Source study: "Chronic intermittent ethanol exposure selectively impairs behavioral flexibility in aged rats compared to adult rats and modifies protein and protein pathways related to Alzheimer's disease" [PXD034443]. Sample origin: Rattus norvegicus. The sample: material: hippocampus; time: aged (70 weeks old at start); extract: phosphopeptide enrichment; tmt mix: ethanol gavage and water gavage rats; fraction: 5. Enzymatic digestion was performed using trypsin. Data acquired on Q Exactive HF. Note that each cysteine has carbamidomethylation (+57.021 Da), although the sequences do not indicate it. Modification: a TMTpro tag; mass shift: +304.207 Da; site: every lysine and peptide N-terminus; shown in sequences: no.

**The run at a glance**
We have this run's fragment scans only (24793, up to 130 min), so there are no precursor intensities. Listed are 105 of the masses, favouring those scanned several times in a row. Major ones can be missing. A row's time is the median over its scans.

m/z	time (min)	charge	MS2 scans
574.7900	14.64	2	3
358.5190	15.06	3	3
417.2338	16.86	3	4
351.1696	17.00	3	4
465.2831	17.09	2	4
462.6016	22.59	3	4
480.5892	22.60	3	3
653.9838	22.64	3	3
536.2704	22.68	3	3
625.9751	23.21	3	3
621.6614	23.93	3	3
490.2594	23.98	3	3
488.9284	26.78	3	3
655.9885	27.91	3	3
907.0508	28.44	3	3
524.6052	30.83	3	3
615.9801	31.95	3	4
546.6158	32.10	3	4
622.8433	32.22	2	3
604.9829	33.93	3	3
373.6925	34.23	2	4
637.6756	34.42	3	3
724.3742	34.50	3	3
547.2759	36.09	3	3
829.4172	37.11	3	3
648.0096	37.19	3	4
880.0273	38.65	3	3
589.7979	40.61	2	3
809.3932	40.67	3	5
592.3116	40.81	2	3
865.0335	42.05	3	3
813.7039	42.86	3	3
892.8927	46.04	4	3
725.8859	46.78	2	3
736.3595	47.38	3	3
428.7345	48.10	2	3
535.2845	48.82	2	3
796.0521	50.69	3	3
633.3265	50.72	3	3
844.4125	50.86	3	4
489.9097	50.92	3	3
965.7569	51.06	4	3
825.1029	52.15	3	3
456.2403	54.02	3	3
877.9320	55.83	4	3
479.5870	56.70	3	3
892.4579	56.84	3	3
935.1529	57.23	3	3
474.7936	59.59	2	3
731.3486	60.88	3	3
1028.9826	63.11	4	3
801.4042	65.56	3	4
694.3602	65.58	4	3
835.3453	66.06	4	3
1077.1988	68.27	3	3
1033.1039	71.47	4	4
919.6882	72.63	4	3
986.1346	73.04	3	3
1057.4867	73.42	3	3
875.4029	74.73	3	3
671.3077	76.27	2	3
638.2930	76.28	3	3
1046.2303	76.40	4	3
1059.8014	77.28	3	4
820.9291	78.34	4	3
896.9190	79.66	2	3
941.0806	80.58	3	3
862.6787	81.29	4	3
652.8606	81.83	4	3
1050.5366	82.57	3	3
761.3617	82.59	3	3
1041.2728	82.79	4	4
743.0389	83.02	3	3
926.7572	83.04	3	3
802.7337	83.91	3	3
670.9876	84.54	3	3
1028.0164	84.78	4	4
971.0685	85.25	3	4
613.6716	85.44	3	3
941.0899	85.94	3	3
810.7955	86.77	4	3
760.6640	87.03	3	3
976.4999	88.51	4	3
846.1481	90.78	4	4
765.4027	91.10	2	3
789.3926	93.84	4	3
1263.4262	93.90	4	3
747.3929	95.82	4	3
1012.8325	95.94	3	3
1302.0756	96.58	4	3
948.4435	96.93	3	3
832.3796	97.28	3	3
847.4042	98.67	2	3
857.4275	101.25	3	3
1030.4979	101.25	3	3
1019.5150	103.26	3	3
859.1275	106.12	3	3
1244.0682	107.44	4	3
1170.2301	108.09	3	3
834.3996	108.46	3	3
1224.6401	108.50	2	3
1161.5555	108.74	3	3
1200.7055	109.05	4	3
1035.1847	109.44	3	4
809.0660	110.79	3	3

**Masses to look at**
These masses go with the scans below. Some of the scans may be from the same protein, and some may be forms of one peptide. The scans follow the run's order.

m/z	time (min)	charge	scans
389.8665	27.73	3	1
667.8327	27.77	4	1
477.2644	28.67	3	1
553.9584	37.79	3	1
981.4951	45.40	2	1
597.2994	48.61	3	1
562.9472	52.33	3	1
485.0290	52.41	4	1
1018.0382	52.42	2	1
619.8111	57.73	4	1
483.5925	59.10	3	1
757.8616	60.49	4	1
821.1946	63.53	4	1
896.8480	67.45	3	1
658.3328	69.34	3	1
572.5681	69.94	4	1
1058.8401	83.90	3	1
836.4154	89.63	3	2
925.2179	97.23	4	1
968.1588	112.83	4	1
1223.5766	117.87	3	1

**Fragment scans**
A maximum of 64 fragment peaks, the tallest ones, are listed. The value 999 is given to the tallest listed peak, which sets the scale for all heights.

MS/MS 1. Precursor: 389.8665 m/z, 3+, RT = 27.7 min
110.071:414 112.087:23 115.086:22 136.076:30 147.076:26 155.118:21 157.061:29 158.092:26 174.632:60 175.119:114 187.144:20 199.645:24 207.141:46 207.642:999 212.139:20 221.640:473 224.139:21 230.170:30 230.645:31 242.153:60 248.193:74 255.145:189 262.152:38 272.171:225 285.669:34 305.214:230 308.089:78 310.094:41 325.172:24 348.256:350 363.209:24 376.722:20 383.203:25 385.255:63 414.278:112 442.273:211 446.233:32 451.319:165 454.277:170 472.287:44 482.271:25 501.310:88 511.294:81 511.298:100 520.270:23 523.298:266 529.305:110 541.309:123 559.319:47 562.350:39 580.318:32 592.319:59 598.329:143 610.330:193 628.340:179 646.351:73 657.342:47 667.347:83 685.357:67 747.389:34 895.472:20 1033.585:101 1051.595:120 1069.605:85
Peptide: HSS(+79.97)SLPR [75%] / HSSS(+79.97)LPR [15%] / HS(+79.97)SSLPR [5%]
From: Adenomatous polyposis coli protein (Apc, P70478)
Assignments under the best match: [(110.071, "Imm-H"), (112.087, "Imm-R-17"), (158.092, "y1-17"), (175.119, "y1"), (221.640, "b1^2"), (255.145, "y2-17"), (272.171, "y2"), (305.214, "cleaved tag"), (385.255, "y3"), (414.278, "a1"), (442.273, "b1"), (454.277, "y4-18"), (472.287, "y4"), (501.310, "a2"), (511.294, "b2-18"), (529.305, "b2"), (541.309, "y5-98"), (598.329, "b3-98"), (628.340, "y6-98"), (685.357, "b4-98")]

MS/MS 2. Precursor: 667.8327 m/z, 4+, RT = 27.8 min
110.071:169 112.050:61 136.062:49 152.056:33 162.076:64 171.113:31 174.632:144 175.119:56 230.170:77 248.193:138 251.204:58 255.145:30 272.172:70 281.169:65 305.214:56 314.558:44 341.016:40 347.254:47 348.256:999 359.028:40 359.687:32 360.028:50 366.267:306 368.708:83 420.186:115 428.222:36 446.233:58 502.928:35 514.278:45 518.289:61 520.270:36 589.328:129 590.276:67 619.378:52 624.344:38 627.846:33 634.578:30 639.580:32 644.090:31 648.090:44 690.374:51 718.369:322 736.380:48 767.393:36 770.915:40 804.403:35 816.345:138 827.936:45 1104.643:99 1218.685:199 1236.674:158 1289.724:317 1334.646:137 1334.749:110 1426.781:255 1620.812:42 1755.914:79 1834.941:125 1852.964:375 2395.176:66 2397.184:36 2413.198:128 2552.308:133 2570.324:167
Peptide: SGS(+79.97)AEPTNNHANGTQNKPR [55%] / S(+79.97)GSAEPTNNHANGTQNKPR [45%]
From: Pygopus family PHD finger 1 (Pygo1, A0A8I6AA06)
Assignments under the best match: [(110.071, "Imm-H"), (175.119, "y1"), (255.145, "y2-17"), (272.172, "y2"), (305.214, "cleaved tag"), (514.278, "y11^3"), (518.289, "b3-98"), (589.328, "b4-98"), (718.369, "b5-98"), (770.915, "y11^2"), (816.345, "b5"), (827.936, "y12^2"), (1104.643, "y7"), (1218.685, "y8"), (1289.724, "y9"), (1426.781, "y10"), (1755.914, "y13"), (1834.941, "y14-18"), (1852.964, "y14")]

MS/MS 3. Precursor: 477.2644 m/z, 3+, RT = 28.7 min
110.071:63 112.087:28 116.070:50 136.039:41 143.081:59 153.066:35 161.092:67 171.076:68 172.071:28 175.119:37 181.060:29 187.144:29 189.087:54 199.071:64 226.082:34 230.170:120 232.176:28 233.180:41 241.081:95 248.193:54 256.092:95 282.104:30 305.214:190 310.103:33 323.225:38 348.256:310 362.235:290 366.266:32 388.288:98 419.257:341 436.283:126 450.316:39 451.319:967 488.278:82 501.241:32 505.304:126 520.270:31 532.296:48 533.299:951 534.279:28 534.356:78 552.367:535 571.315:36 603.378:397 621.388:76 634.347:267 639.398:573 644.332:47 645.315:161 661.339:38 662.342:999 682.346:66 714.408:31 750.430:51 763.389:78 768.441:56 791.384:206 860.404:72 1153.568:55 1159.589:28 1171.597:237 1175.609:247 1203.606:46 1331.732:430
Peptide: GGNEESTK [99%]
From: Superoxide dismutase [Cu-Zn] (Sod1, P07632)
Assignments: [(161.092, "int. ST-28"), (171.076, "int. ST-18"), (172.071, "int. GN"), (189.087, "int. ST"), (305.214, "cleaved tag"), (362.235, "b1"), (419.257, "b2"), (451.319, "y1"), (505.304, "a3"), (533.299, "b3"), (534.356, "y2-18"), (552.367, "y2"), (621.388, "y3-18"), (634.347, "a4"), (639.398, "y3"), (644.332, "b4-18"), (645.315, "b4-17"), (662.342, "b4"), (750.430, "y4-18"), (763.389, "a5"), (768.441, "y4"), (791.384, "b5"), (860.404, "b6-18")]

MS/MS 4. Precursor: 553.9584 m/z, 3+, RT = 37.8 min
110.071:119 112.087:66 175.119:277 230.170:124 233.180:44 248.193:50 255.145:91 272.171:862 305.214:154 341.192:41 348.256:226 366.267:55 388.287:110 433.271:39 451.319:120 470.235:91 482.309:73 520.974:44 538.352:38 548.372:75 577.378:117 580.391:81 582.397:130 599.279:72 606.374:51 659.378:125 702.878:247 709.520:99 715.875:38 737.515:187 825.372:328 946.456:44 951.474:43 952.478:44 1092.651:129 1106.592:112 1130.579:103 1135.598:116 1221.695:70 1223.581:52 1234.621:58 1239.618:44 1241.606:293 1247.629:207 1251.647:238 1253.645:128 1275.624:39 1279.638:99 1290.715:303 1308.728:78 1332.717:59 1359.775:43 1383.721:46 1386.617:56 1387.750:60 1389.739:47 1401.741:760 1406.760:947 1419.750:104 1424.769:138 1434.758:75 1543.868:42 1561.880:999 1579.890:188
Peptide: KPEEES(+79.97)PR [99%]
From: Nuclear autoantigenic sperm protein (Nasp, Q66HD3)
Assignments: [(112.087, "Imm-R-17"), (175.119, "y1"), (255.145, "y2-17"), (272.171, "y2"), (305.214, "cleaved tag"), (341.192, "y3-98"), (470.235, "y4-98"), (482.309, "b3^2"), (599.279, "y5-98"), (709.520, "a1"), (737.515, "b1"), (825.372, "y7-98"), (1092.651, "b4"), (1221.695, "b5"), (1290.715, "b6-98")]

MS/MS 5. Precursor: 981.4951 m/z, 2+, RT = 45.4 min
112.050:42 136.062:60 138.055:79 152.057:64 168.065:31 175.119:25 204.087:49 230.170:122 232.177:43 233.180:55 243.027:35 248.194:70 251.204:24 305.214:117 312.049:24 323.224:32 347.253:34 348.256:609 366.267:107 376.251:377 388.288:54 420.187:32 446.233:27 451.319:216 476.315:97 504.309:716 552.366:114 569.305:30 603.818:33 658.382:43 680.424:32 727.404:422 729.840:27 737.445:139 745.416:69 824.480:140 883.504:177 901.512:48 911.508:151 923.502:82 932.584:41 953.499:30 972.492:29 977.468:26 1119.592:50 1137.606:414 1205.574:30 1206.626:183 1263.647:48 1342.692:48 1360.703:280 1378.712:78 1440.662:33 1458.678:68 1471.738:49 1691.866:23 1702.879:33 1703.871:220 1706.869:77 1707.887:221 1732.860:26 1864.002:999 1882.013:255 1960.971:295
Peptide: AQPGS(+79.97)PESSGQTK [99%]
From: Transcriptional regulating factor 1 (Trerf1, A0A0G2K2H9)
Assignments: [(305.214, "cleaved tag"), (348.256, "a1"), (376.251, "b1"), (451.319, "y1"), (476.315, "a2"), (504.309, "b2"), (552.366, "y2"), (569.305, "y8^2"), (603.818, "y9-98^2"), (658.382, "b4"), (680.424, "y3"), (727.404, "b5-98"), (729.840, "y11^2"), (737.445, "y4"), (824.480, "y5"), (911.508, "y6"), (953.499, "b7-98"), (972.492, "parent-18^2"), (1119.592, "y8-18"), (1137.606, "y8"), (1206.626, "y9-98"), (1263.647, "y10-98"), (1360.703, "y11-98"), (1440.662, "y11-18"), (1458.678, "y11")]

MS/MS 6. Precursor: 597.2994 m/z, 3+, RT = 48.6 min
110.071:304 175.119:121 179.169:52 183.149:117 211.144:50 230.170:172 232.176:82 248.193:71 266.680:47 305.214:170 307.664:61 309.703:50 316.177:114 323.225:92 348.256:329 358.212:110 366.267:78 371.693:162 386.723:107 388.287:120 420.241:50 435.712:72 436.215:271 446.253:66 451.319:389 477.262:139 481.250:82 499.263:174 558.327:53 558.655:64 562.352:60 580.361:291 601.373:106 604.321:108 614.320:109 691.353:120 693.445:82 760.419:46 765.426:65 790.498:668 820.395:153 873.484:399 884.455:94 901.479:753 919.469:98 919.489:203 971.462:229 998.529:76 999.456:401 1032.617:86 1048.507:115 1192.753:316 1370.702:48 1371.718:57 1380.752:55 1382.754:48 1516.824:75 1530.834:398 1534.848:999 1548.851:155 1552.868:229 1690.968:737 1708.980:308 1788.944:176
Peptide: N(+0.98)GHQEVESPFQGR [99%]
From: Sodium channel regulatory subunit beta-3 (Scn3b, Q9JK00)
Assignments: [(110.071, "Imm-H"), (175.119, "y1"), (305.214, "cleaved tag"), (307.664, "b3^2"), (371.693, "b4^2"), (420.241, "b1"), (436.215, "b5^2"), (477.262, "b2"), (604.321, "y5"), (614.320, "b3"), (691.353, "y6"), (820.395, "y7"), (919.469, "y8"), (1048.507, "y9")]

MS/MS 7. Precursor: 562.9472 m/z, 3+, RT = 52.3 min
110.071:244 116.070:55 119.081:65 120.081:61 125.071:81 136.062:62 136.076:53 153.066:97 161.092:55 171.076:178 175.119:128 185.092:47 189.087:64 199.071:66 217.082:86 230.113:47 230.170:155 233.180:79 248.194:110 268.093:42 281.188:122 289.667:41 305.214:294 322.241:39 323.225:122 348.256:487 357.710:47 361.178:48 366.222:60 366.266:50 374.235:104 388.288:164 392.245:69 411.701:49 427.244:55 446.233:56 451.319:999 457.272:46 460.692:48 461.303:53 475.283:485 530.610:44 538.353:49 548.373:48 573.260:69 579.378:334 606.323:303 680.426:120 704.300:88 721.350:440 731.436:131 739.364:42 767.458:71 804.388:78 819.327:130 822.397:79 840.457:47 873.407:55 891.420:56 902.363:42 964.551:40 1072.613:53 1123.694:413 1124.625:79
Peptide: ST(+79.97)MDTSTQK [65%] / S(+79.97)TMDTSTQK [30%]
From: C5a anaphylatoxin chemotactic receptor 1 (C5ar1, P97520)
Assignments under the best match: [(161.092, "int. TS-28"), (171.076, "int. TS-18"), (189.087, "int. TS"), (199.071, "int. DT-18"), (217.082, "int. DT"), (230.113, "int. TQ"), (305.214, "cleaved tag"), (392.245, "b1"), (451.319, "y1"), (475.283, "b2-98"), (573.260, "b2"), (579.378, "y2"), (606.323, "b3-98"), (680.426, "y3"), (704.300, "b3"), (721.350, "b4-98"), (767.458, "y4"), (819.327, "b4"), (822.397, "b5-98"), (902.363, "b5-18")]

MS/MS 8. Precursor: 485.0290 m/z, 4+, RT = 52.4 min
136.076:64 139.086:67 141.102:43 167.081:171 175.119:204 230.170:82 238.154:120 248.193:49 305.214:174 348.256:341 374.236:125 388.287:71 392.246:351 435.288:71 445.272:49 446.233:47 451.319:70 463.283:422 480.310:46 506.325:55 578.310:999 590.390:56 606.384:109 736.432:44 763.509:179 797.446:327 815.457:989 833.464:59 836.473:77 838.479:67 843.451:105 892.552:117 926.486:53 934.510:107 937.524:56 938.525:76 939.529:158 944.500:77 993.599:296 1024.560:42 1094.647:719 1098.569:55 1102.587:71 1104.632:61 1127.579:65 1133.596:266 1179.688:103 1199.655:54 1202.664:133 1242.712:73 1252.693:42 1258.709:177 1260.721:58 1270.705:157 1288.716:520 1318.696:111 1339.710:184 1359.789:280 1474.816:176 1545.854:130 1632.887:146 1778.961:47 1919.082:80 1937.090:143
Peptide: SADVS(-18.01)PTTEGVKR [80%] / SADVSPT(-18.01)TEGVKR [5%] / anything else [15%]
From: Tripartite motif-containing protein 2 (Trim2, D3ZQG6)
Assignments under the best match: [(139.086, "int. S(-18.01)P-28"), (167.081, "int. S(-18.01)P"), (175.119, "y1"), (305.214, "cleaved tag"), (392.246, "b1"), (435.288, "a2"), (445.272, "b2-18"), (463.283, "b2"), (578.310, "b3"), (590.390, "y2-17"), (763.509, "y4"), (815.457, "a6"), (843.451, "b6"), (892.552, "y5"), (926.486, "b7-18"), (944.500, "b7"), (993.599, "y6"), (1094.647, "y7"), (1242.712, "y9-18"), (1260.721, "y9"), (1359.789, "y10"), (1474.816, "y11"), (1545.854, "y12"), (1937.090, "parent")]

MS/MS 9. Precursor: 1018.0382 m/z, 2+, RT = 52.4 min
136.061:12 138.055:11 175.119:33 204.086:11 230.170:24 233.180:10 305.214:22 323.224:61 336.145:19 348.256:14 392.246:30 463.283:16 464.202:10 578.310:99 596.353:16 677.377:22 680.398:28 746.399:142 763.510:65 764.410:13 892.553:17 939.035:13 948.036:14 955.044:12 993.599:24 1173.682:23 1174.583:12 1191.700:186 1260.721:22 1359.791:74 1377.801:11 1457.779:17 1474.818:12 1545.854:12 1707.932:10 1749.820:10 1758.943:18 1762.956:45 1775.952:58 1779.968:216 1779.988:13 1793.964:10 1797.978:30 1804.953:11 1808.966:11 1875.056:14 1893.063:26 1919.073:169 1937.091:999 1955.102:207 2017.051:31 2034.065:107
Peptide: SADVS(+79.97)PTTEGVKR [99%]
From: Tripartite motif-containing protein 2 (Trim2, D3ZQG6)
Assignments: [(175.119, "y1"), (305.214, "cleaved tag"), (392.246, "b1"), (463.283, "b2"), (578.310, "b3"), (596.353, "y8^2"), (677.377, "b4"), (680.398, "y10-98^2"), (746.399, "b5-98"), (763.510, "y4"), (892.553, "y5"), (993.599, "y6"), (1173.682, "y8-18"), (1174.583, "b9-98"), (1191.700, "y8"), (1260.721, "y9-98"), (1359.791, "y10-98"), (1457.779, "y10"), (1474.818, "y11-98"), (1545.854, "y12-98")]

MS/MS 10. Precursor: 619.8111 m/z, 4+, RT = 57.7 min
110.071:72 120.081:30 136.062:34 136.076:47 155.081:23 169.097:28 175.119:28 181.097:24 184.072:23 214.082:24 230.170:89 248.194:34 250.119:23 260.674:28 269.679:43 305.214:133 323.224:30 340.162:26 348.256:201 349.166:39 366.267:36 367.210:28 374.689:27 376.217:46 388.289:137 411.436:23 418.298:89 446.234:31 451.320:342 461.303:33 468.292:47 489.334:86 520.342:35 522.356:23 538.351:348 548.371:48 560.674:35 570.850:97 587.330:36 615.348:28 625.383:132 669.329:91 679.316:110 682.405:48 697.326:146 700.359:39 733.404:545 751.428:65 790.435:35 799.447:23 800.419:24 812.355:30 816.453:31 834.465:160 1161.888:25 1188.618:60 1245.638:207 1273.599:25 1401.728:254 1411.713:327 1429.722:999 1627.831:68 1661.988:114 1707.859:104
Peptide: IAEDPSRDGPSPTS(+79.97)GSSK [90%] / IAEDPSRDGPS(+79.97)PTSGSSK [5%]
From: Ryanodine receptor 2 (Ryr2, B0LPN4)
Assignments under the best match: [(155.081, "int. GP"), (260.674, "y2-18^2"), (269.679, "y2^2"), (305.214, "cleaved tag"), (376.217, "y5-98^2"), (418.298, "b1"), (451.320, "y1"), (489.334, "b2"), (520.342, "y2-18"), (538.351, "y2"), (625.383, "y3"), (682.405, "y4"), (733.404, "b4"), (751.428, "y5-98"), (1188.618, "b8"), (1245.638, "b9"), (1401.728, "a11"), (1411.713, "b11-18"), (1429.722, "b11"), (1627.831, "b13")]

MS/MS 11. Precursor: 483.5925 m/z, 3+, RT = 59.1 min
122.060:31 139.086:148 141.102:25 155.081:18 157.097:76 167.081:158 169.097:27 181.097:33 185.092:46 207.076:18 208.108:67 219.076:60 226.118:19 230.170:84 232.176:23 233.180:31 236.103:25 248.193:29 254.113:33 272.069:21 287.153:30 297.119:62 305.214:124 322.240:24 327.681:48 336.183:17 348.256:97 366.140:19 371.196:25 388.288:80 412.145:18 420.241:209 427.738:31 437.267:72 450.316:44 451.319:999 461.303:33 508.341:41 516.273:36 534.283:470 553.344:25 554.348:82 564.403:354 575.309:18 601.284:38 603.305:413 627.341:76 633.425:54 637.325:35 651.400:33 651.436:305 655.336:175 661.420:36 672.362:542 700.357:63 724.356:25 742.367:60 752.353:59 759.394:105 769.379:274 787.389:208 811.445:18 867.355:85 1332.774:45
Peptide: DNS(+79.97)PSLK [99%]
From: C-Maf-inducing protein (Cmip, A0A0G2JYB9)
Assignments: [(157.097, "int. PS-28"), (167.081, "int. PS-18"), (185.092, "int. PS"), (305.214, "cleaved tag"), (420.241, "b1"), (451.319, "y1"), (516.273, "b2-18"), (534.283, "b2"), (564.403, "y2"), (603.305, "b3-98"), (633.425, "y3-18"), (651.436, "y3"), (700.357, "b4-98"), (787.389, "b5-98"), (867.355, "b5-18")]

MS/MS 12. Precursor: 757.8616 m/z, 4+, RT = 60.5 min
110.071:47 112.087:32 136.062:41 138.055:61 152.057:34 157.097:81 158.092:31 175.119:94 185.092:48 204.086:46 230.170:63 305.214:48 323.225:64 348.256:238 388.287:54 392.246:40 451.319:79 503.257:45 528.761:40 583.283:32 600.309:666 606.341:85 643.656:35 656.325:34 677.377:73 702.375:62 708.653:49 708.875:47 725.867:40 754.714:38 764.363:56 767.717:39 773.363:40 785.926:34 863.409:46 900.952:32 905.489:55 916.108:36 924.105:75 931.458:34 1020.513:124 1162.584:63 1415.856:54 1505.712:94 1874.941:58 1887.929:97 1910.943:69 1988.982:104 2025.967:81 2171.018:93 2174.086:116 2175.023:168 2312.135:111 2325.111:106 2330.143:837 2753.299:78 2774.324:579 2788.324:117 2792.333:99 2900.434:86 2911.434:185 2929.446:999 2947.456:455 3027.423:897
Peptide: SVDALDDINRPGSTESGRSS(+79.97)PPSSGR [60%] / SVDALDDINRPGSTESGRS(+79.97)SPPSSGR [15%] / SVDALDDINRPGSTES(+79.97)GRSSPPSSGR [15%]
From: Lipolysis-stimulated lipoprotein receptor (Lsr, Q9WU74)
Assignments under the best match: [(112.087, "Imm-R-17"), (158.092, "y1-17"), (175.119, "y1"), (305.214, "cleaved tag"), (392.246, "b1"), (503.257, "y5"), (528.761, "y11-98^2"), (583.283, "y6-17"), (600.309, "y6"), (606.341, "b3"), (677.377, "b4"), (702.375, "b10^2"), (708.653, "y20^3"), (754.714, "b19^3"), (764.363, "y16-98^2"), (905.489, "b6"), (1020.513, "b7"), (1874.941, "b15"), (1910.943, "y19-98"), (2025.967, "y20-98"), (2325.111, "y23-98")]

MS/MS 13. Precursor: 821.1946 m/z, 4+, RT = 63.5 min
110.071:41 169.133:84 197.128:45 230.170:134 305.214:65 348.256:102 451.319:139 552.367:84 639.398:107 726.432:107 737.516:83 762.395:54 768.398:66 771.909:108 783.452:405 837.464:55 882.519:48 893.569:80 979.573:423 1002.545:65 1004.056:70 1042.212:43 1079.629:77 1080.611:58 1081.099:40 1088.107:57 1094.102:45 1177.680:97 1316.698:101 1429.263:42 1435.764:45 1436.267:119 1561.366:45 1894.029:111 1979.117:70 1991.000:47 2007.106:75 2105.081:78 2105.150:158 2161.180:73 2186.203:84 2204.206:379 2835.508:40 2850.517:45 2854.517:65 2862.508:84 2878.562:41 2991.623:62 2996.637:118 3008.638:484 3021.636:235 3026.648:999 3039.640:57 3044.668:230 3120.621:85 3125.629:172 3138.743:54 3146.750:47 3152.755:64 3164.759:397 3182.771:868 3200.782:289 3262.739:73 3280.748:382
Peptide: KSS(+79.97)ADSTSARPSQIPTPVGSSTK [55%] / KS(+79.97)SADSTSARPSQIPTPVGSSTK [30%] / KSSADS(+79.97)TSARPSQIPTPVGSSTK [5%]
From: Adenomatous polyposis coli protein (Apc, P70478)
Assignments under the best match: [(305.214, "cleaved tag"), (451.319, "y1"), (552.367, "y2"), (639.398, "y3"), (726.432, "y4"), (737.516, "b1"), (768.398, "b16^3"), (783.452, "y5"), (882.519, "y6"), (893.569, "b3-98"), (979.573, "y7"), (1004.056, "b14-98^2"), (1079.629, "b5-98"), (1080.611, "y8"), (1177.680, "y9"), (1894.029, "b13-98"), (2007.106, "b14-98"), (2105.081, "b14"), (2105.150, "y18")]

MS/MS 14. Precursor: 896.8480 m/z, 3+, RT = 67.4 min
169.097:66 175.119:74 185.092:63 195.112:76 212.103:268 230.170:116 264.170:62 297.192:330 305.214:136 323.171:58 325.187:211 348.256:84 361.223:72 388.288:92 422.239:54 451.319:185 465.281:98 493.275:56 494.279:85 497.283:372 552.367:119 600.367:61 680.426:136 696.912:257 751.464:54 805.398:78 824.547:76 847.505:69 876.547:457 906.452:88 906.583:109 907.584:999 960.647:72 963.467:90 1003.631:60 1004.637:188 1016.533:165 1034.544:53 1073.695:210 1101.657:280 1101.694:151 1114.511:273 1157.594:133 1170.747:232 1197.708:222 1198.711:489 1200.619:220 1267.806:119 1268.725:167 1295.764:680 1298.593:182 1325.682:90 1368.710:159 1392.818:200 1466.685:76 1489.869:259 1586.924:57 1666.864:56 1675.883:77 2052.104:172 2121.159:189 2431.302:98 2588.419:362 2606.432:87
Peptide: SKT(+79.97)PPPPPPPQPVQTK [95%]
From: Adenomatous polyposis coli protein (Apc, P70478)
Assignments: [(195.112, "int. PP"), (305.214, "cleaved tag"), (323.171, "int. PPQ"), (325.187, "int. QPV"), (422.239, "int. PQPV"), (451.319, "y1"), (494.279, "b3-18^2"), (552.367, "y2"), (680.426, "y3"), (696.912, "y10^2"), (824.547, "b2"), (876.547, "y5"), (907.584, "b3-98"), (1004.637, "b4-98"), (1101.657, "y7"), (1101.694, "b5-98"), (1198.711, "y8"), (1295.764, "y9"), (1392.818, "y10"), (1489.869, "y11"), (1586.924, "y12")]

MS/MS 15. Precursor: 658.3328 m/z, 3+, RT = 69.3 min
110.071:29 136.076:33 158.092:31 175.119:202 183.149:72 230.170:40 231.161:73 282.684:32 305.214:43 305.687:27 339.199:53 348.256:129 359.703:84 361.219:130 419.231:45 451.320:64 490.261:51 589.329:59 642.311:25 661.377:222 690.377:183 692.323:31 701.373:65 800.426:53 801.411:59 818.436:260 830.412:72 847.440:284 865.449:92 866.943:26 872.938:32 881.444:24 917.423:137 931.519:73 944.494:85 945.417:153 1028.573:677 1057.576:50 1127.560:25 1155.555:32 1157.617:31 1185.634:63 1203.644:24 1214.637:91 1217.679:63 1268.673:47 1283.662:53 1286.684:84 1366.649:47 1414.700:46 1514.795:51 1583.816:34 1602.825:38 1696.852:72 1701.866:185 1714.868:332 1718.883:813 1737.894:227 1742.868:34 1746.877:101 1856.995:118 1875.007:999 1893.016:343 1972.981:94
Peptide: RMS(+79.97)GEPIQTVESVR [99%]
From: Regulation of nuclear pre-mRNA domain containing 2 (Rprd2, A0A0G2JTD1)
Assignments: [(158.092, "y1-17"), (175.119, "y1"), (231.161, "b1^2"), (305.214, "cleaved tag"), (339.199, "int. PIQ"), (359.703, "b4-98^2"), (361.219, "y3"), (490.261, "y4"), (589.329, "y5"), (642.311, "b8^2"), (661.377, "b3-98"), (690.377, "y6"), (800.426, "y7-18"), (801.411, "y7-17"), (818.436, "y7"), (847.440, "b5-98"), (917.423, "a5"), (931.519, "y8"), (944.494, "b6-98"), (945.417, "b5"), (1028.573, "y9"), (1057.576, "b7-98"), (1127.560, "a7"), (1155.555, "b7"), (1157.617, "y10"), (1185.634, "b8-98"), (1214.637, "y11"), (1283.662, "y12-98"), (1286.684, "b9-98"), (1366.649, "b9-18"), (1414.700, "y13-98"), (1514.795, "b11-98"), (1972.981, "parent")]

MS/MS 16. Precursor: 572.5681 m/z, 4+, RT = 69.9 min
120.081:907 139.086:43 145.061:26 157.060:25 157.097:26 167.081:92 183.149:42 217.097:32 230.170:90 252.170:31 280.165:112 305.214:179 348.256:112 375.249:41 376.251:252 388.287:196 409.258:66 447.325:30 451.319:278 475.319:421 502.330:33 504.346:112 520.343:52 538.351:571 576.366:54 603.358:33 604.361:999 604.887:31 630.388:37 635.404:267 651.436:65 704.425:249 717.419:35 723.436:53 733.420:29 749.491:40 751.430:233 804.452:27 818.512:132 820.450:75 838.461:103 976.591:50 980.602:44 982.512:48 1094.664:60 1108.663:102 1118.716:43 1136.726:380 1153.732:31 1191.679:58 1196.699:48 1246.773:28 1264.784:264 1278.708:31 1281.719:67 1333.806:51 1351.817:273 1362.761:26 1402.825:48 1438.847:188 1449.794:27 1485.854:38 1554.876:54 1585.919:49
Peptide: AVEFSSGAKS(+79.97)PSK [99%]
From: Adenomatous polyposis coli protein (Apc, P70478)
Assignments: [(120.081, "Imm-F"), (145.061, "int. SG"), (305.214, "cleaved tag"), (348.256, "a1"), (376.251, "b1"), (447.325, "a2"), (451.319, "y1"), (475.319, "b2"), (504.346, "int. AK"), (520.343, "y2-18"), (538.351, "y2"), (576.366, "a3"), (604.361, "b3"), (635.404, "y3"), (704.425, "y4-98"), (723.436, "a4"), (733.420, "b4-18"), (751.430, "b4"), (820.450, "b5-18"), (838.461, "b5"), (982.512, "b7"), (1136.726, "y5-98"), (1264.784, "y7-98"), (1351.817, "y8-98"), (1362.761, "y7"), (1438.847, "y9-98"), (1449.794, "y8"), (1485.854, "b9"), (1554.876, "b10-98"), (1585.919, "y10-98")]

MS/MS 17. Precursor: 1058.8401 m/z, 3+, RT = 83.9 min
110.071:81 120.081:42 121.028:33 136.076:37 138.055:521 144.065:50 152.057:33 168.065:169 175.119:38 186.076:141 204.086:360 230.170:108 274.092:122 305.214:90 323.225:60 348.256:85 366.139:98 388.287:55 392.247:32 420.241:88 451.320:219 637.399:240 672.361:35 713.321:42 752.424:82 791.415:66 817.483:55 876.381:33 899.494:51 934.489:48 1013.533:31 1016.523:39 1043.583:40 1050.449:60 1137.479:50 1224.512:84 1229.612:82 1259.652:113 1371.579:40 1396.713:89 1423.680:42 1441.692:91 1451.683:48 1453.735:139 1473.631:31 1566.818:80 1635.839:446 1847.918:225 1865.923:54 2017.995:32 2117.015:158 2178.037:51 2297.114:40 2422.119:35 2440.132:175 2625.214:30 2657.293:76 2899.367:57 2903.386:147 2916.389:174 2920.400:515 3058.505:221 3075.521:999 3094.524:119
Peptide: DIQRPESEHGLS(+79.97)PDSENFDWK [99%]
From: Adenomatous polyposis coli protein (Apc, P70478)
Assignments: [(110.071, "Imm-H"), (120.081, "Imm-F"), (305.214, "cleaved tag"), (392.247, "a1"), (420.241, "b1"), (451.320, "y1"), (637.399, "y2"), (752.424, "y3"), (817.483, "b4"), (899.494, "y4"), (1013.533, "y5"), (1043.583, "b6"), (1229.612, "y7"), (1259.652, "b8"), (1396.713, "b9"), (1423.680, "y9-18"), (1441.692, "y9"), (1453.735, "b10"), (1566.818, "b11"), (1635.839, "b12-98"), (1847.918, "b14-98"), (2178.037, "b17-98"), (2440.132, "b19-98"), (2657.293, "y20-98")]

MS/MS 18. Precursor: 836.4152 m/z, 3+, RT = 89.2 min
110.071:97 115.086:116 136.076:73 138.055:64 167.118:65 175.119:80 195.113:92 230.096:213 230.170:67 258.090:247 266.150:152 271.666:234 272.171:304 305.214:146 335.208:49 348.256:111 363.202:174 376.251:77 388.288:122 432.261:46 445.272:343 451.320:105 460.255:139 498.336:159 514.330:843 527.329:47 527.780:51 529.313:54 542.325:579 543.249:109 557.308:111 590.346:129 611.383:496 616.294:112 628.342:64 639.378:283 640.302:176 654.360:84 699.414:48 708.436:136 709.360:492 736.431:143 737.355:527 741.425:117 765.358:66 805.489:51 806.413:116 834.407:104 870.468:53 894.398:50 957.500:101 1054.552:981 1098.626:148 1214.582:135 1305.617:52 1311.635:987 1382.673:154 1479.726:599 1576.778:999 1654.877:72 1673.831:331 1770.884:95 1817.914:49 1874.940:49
Peptide: AS(+79.97)PPPPPPAPCPSEIQVEPR [99%]
From: Centrosomal protein of 120 kDa (Cep120, D4A3J3)
Assignments: [(167.118, "int. PP-28"), (175.119, "y1"), (195.113, "int. PP"), (230.096, "int. PC-28"), (258.090, "int. PC"), (266.150, "int. PPA"), (272.171, "y2"), (305.214, "cleaved tag"), (348.256, "a1"), (363.202, "int. PPPA"), (376.251, "b1"), (445.272, "b2-98"), (460.255, "int. PPPPA"), (527.780, "y9^2"), (542.325, "b3-98"), (543.249, "b2"), (557.308, "int. PPPPPA"), (628.342, "y5"), (639.378, "b4-98"), (640.302, "b3"), (709.360, "a4"), (736.431, "b5-98"), (737.355, "b4"), (741.425, "y6"), (806.413, "a5"), (834.407, "b5"), (870.468, "y7"), (957.500, "y8"), (1054.552, "y9"), (1098.626, "b9-98"), (1214.582, "y10"), (1311.635, "y11"), (1382.673, "y12"), (1479.726, "y13"), (1576.778, "y14"), (1673.831, "y15"), (1770.884, "y16")]

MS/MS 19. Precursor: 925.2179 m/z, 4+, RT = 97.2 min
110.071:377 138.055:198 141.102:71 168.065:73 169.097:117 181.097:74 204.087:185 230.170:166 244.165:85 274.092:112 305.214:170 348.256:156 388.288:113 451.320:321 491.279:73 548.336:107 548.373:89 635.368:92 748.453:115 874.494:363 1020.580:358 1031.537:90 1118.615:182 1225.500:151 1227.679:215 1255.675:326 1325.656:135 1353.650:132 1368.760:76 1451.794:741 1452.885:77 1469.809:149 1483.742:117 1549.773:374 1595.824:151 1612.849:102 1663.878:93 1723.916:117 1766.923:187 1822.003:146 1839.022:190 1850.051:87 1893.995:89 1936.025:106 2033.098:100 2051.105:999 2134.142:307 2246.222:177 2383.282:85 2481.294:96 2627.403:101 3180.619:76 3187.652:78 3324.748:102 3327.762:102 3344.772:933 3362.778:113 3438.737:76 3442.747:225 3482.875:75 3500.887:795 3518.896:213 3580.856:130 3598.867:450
Peptide: SGVSLGS(+79.97)PFHLT(+79.97)PDQEEKPFTSHK [99%]
From: Adenomatous polyposis coli protein (Apc, P70478)
Assignments: [(110.071, "Imm-H"), (305.214, "cleaved tag"), (451.320, "y1"), (548.336, "b3"), (635.368, "b4"), (748.453, "b5"), (874.494, "b7-98"), (1020.580, "y6"), (1031.537, "int. PDQEEK"), (1118.615, "b9-98"), (1255.675, "b10-98"), (1325.656, "a10"), (1353.650, "b10"), (1368.760, "b11-98"), (1452.885, "y7"), (1549.773, "b12-98"), (1822.003, "y10-17"), (1839.022, "y10"), (1936.025, "y11-18"), (2033.098, "y12-18"), (2051.105, "y12"), (2134.142, "y13-98")]

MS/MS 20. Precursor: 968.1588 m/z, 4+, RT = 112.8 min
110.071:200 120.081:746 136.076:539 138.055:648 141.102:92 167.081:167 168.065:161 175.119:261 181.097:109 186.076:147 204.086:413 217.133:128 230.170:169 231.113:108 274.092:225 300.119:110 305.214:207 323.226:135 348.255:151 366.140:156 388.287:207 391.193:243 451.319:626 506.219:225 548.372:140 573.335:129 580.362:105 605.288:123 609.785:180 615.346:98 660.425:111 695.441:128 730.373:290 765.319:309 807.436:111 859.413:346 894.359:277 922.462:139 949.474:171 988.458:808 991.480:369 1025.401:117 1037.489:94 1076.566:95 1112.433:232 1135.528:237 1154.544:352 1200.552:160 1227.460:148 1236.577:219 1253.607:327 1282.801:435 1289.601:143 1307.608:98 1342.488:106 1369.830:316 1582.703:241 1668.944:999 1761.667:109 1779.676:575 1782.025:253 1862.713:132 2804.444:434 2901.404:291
Peptide: YFDEEFTAQM(+15.99)ITIT(+79.97)PPDQDDSMECVDSER [90%] / YFDEEFTAQM(+15.99)IT(+79.97)ITPPDQDDSMECVDSER [5%]
From: RAC-alpha serine/threonine-protein kinase (Akt1, P47196)
Assignments under the best match: [(120.081, "Imm-F"), (136.076, "Imm-Y"), (175.119, "y1"), (305.214, "cleaved tag"), (391.193, "y3"), (506.219, "y4"), (605.288, "y5"), (615.346, "b2"), (730.373, "b3"), (765.319, "y6"), (859.413, "b4"), (894.359, "y7"), (988.458, "b5"), (1025.401, "y8"), (1112.433, "y9"), (1135.528, "b6"), (1227.460, "y10"), (1236.577, "b7"), (1289.601, "b8-18"), (1307.608, "b8"), (1342.488, "y11"), (1582.703, "b10"), (1761.667, "y15-18"), (1779.676, "y15"), (1862.713, "y16-98")]

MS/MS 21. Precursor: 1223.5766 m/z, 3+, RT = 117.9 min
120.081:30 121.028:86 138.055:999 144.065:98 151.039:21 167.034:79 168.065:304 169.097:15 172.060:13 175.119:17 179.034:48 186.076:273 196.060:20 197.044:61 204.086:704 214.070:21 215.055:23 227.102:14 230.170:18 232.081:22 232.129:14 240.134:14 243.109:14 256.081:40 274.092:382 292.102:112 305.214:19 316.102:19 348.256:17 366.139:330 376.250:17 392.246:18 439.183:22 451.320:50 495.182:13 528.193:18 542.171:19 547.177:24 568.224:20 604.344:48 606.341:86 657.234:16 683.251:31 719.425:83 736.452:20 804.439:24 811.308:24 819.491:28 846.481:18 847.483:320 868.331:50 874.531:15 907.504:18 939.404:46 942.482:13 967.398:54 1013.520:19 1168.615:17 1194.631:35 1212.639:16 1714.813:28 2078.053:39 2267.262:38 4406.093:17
Peptide: SVDIQPPEDEDQGVPLSS(+79.97)IEQTVNQEFANV [25%] / SVDIQPPEDEDQGVPLS(+79.97)SIEQTVNQEFANV [20%] / SVDIQPPEDEDQGVPLSSIEQT(+79.97)VNQEFANV [15%] / anything else [40%]
From: Glycophorin-A (rCG_51636, A6IYH5), if the peptide is right
Assignments under the best match: [(120.081, "Imm-F"), (232.129, "y2"), (305.214, "cleaved tag"), (392.246, "b1"), (606.341, "b3"), (719.425, "b4"), (819.491, "a5"), (847.483, "b5"), (1714.813, "b13")]

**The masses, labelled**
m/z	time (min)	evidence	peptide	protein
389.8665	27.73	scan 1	HSS(+79.97)SLPR (site uncertain)	Apc
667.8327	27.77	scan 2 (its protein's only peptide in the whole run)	SGS(+79.97)AEPTNNHANGTQNKPR (site uncertain)	Pygo1 (rests on one peptide)
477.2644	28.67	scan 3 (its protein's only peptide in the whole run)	GGNEESTK	Sod1 (rests on one peptide)
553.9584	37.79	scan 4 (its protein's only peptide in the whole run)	KPEEES(+79.97)PR	Nasp (rests on one peptide)
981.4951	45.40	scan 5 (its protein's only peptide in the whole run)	AQPGS(+79.97)PESSGQTK	Trerf1 (rests on one peptide)
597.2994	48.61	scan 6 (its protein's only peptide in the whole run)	N(+0.98)GHQEVESPFQGR	Scn3b (rests on one peptide)
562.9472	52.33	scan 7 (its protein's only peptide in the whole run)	ST(+79.97)MDTSTQK (site uncertain)	C5ar1 (rests on one peptide)
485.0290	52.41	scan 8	SADVS(-18.01)PTTEGVKR (site uncertain)	Trim2
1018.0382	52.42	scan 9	SADVS(+79.97)PTTEGVKR	Trim2
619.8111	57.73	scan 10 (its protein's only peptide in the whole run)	IAEDPSRDGPSPTS(+79.97)GSSK (site uncertain)	Ryr2 (rests on one peptide)
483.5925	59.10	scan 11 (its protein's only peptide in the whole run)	DNS(+79.97)PSLK	Cmip (rests on one peptide)
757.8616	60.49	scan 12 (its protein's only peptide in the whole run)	SVDALDDINRPGSTESGRSS(+79.97)PPSSGR (site uncertain)	Lsr (rests on one peptide)
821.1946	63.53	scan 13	KSS(+79.97)ADSTSARPSQIPTPVGSSTK (site uncertain)	Apc
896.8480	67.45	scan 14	SKT(+79.97)PPPPPPPQPVQTK	Apc
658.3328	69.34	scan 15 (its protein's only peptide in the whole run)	RMS(+79.97)GEPIQTVESVR	Rprd2 (rests on one peptide)
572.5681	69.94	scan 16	AVEFSSGAKS(+79.97)PSK	Apc
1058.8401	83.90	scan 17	DIQRPESEHGLS(+79.97)PDSENFDWK	Apc
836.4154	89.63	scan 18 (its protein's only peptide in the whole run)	AS(+79.97)PPPPPPAPCPSEIQVEPR	Cep120 (rests on one peptide)
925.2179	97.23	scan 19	SGVSLGS(+79.97)PFHLT(+79.97)PDQEEKPFTSHK	Apc
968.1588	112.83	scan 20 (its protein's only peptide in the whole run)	YFDEEFTAQM(+15.99)ITIT(+79.97)PPDQDDSMECVDSER (site uncertain)	Akt1 (rests on one peptide)
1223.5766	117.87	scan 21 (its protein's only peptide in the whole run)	SVDIQPPEDEDQGVPLSS(+79.97)IEQTVNQEFANV (only a guess)	Glycophorin-A (A6IYH5), if the peptide is right (rests on one peptide)

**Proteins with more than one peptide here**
- Scans 1, 13, 14, 16, 17 and 19: 6 peptides of Adenomatous polyposis coli protein (Apc, P70478). These scans cover residues 1348-1360, 1433-1448, 2081-2101, 2140-2163, 2554-2560 and 2791-2813 of its 2842 residues.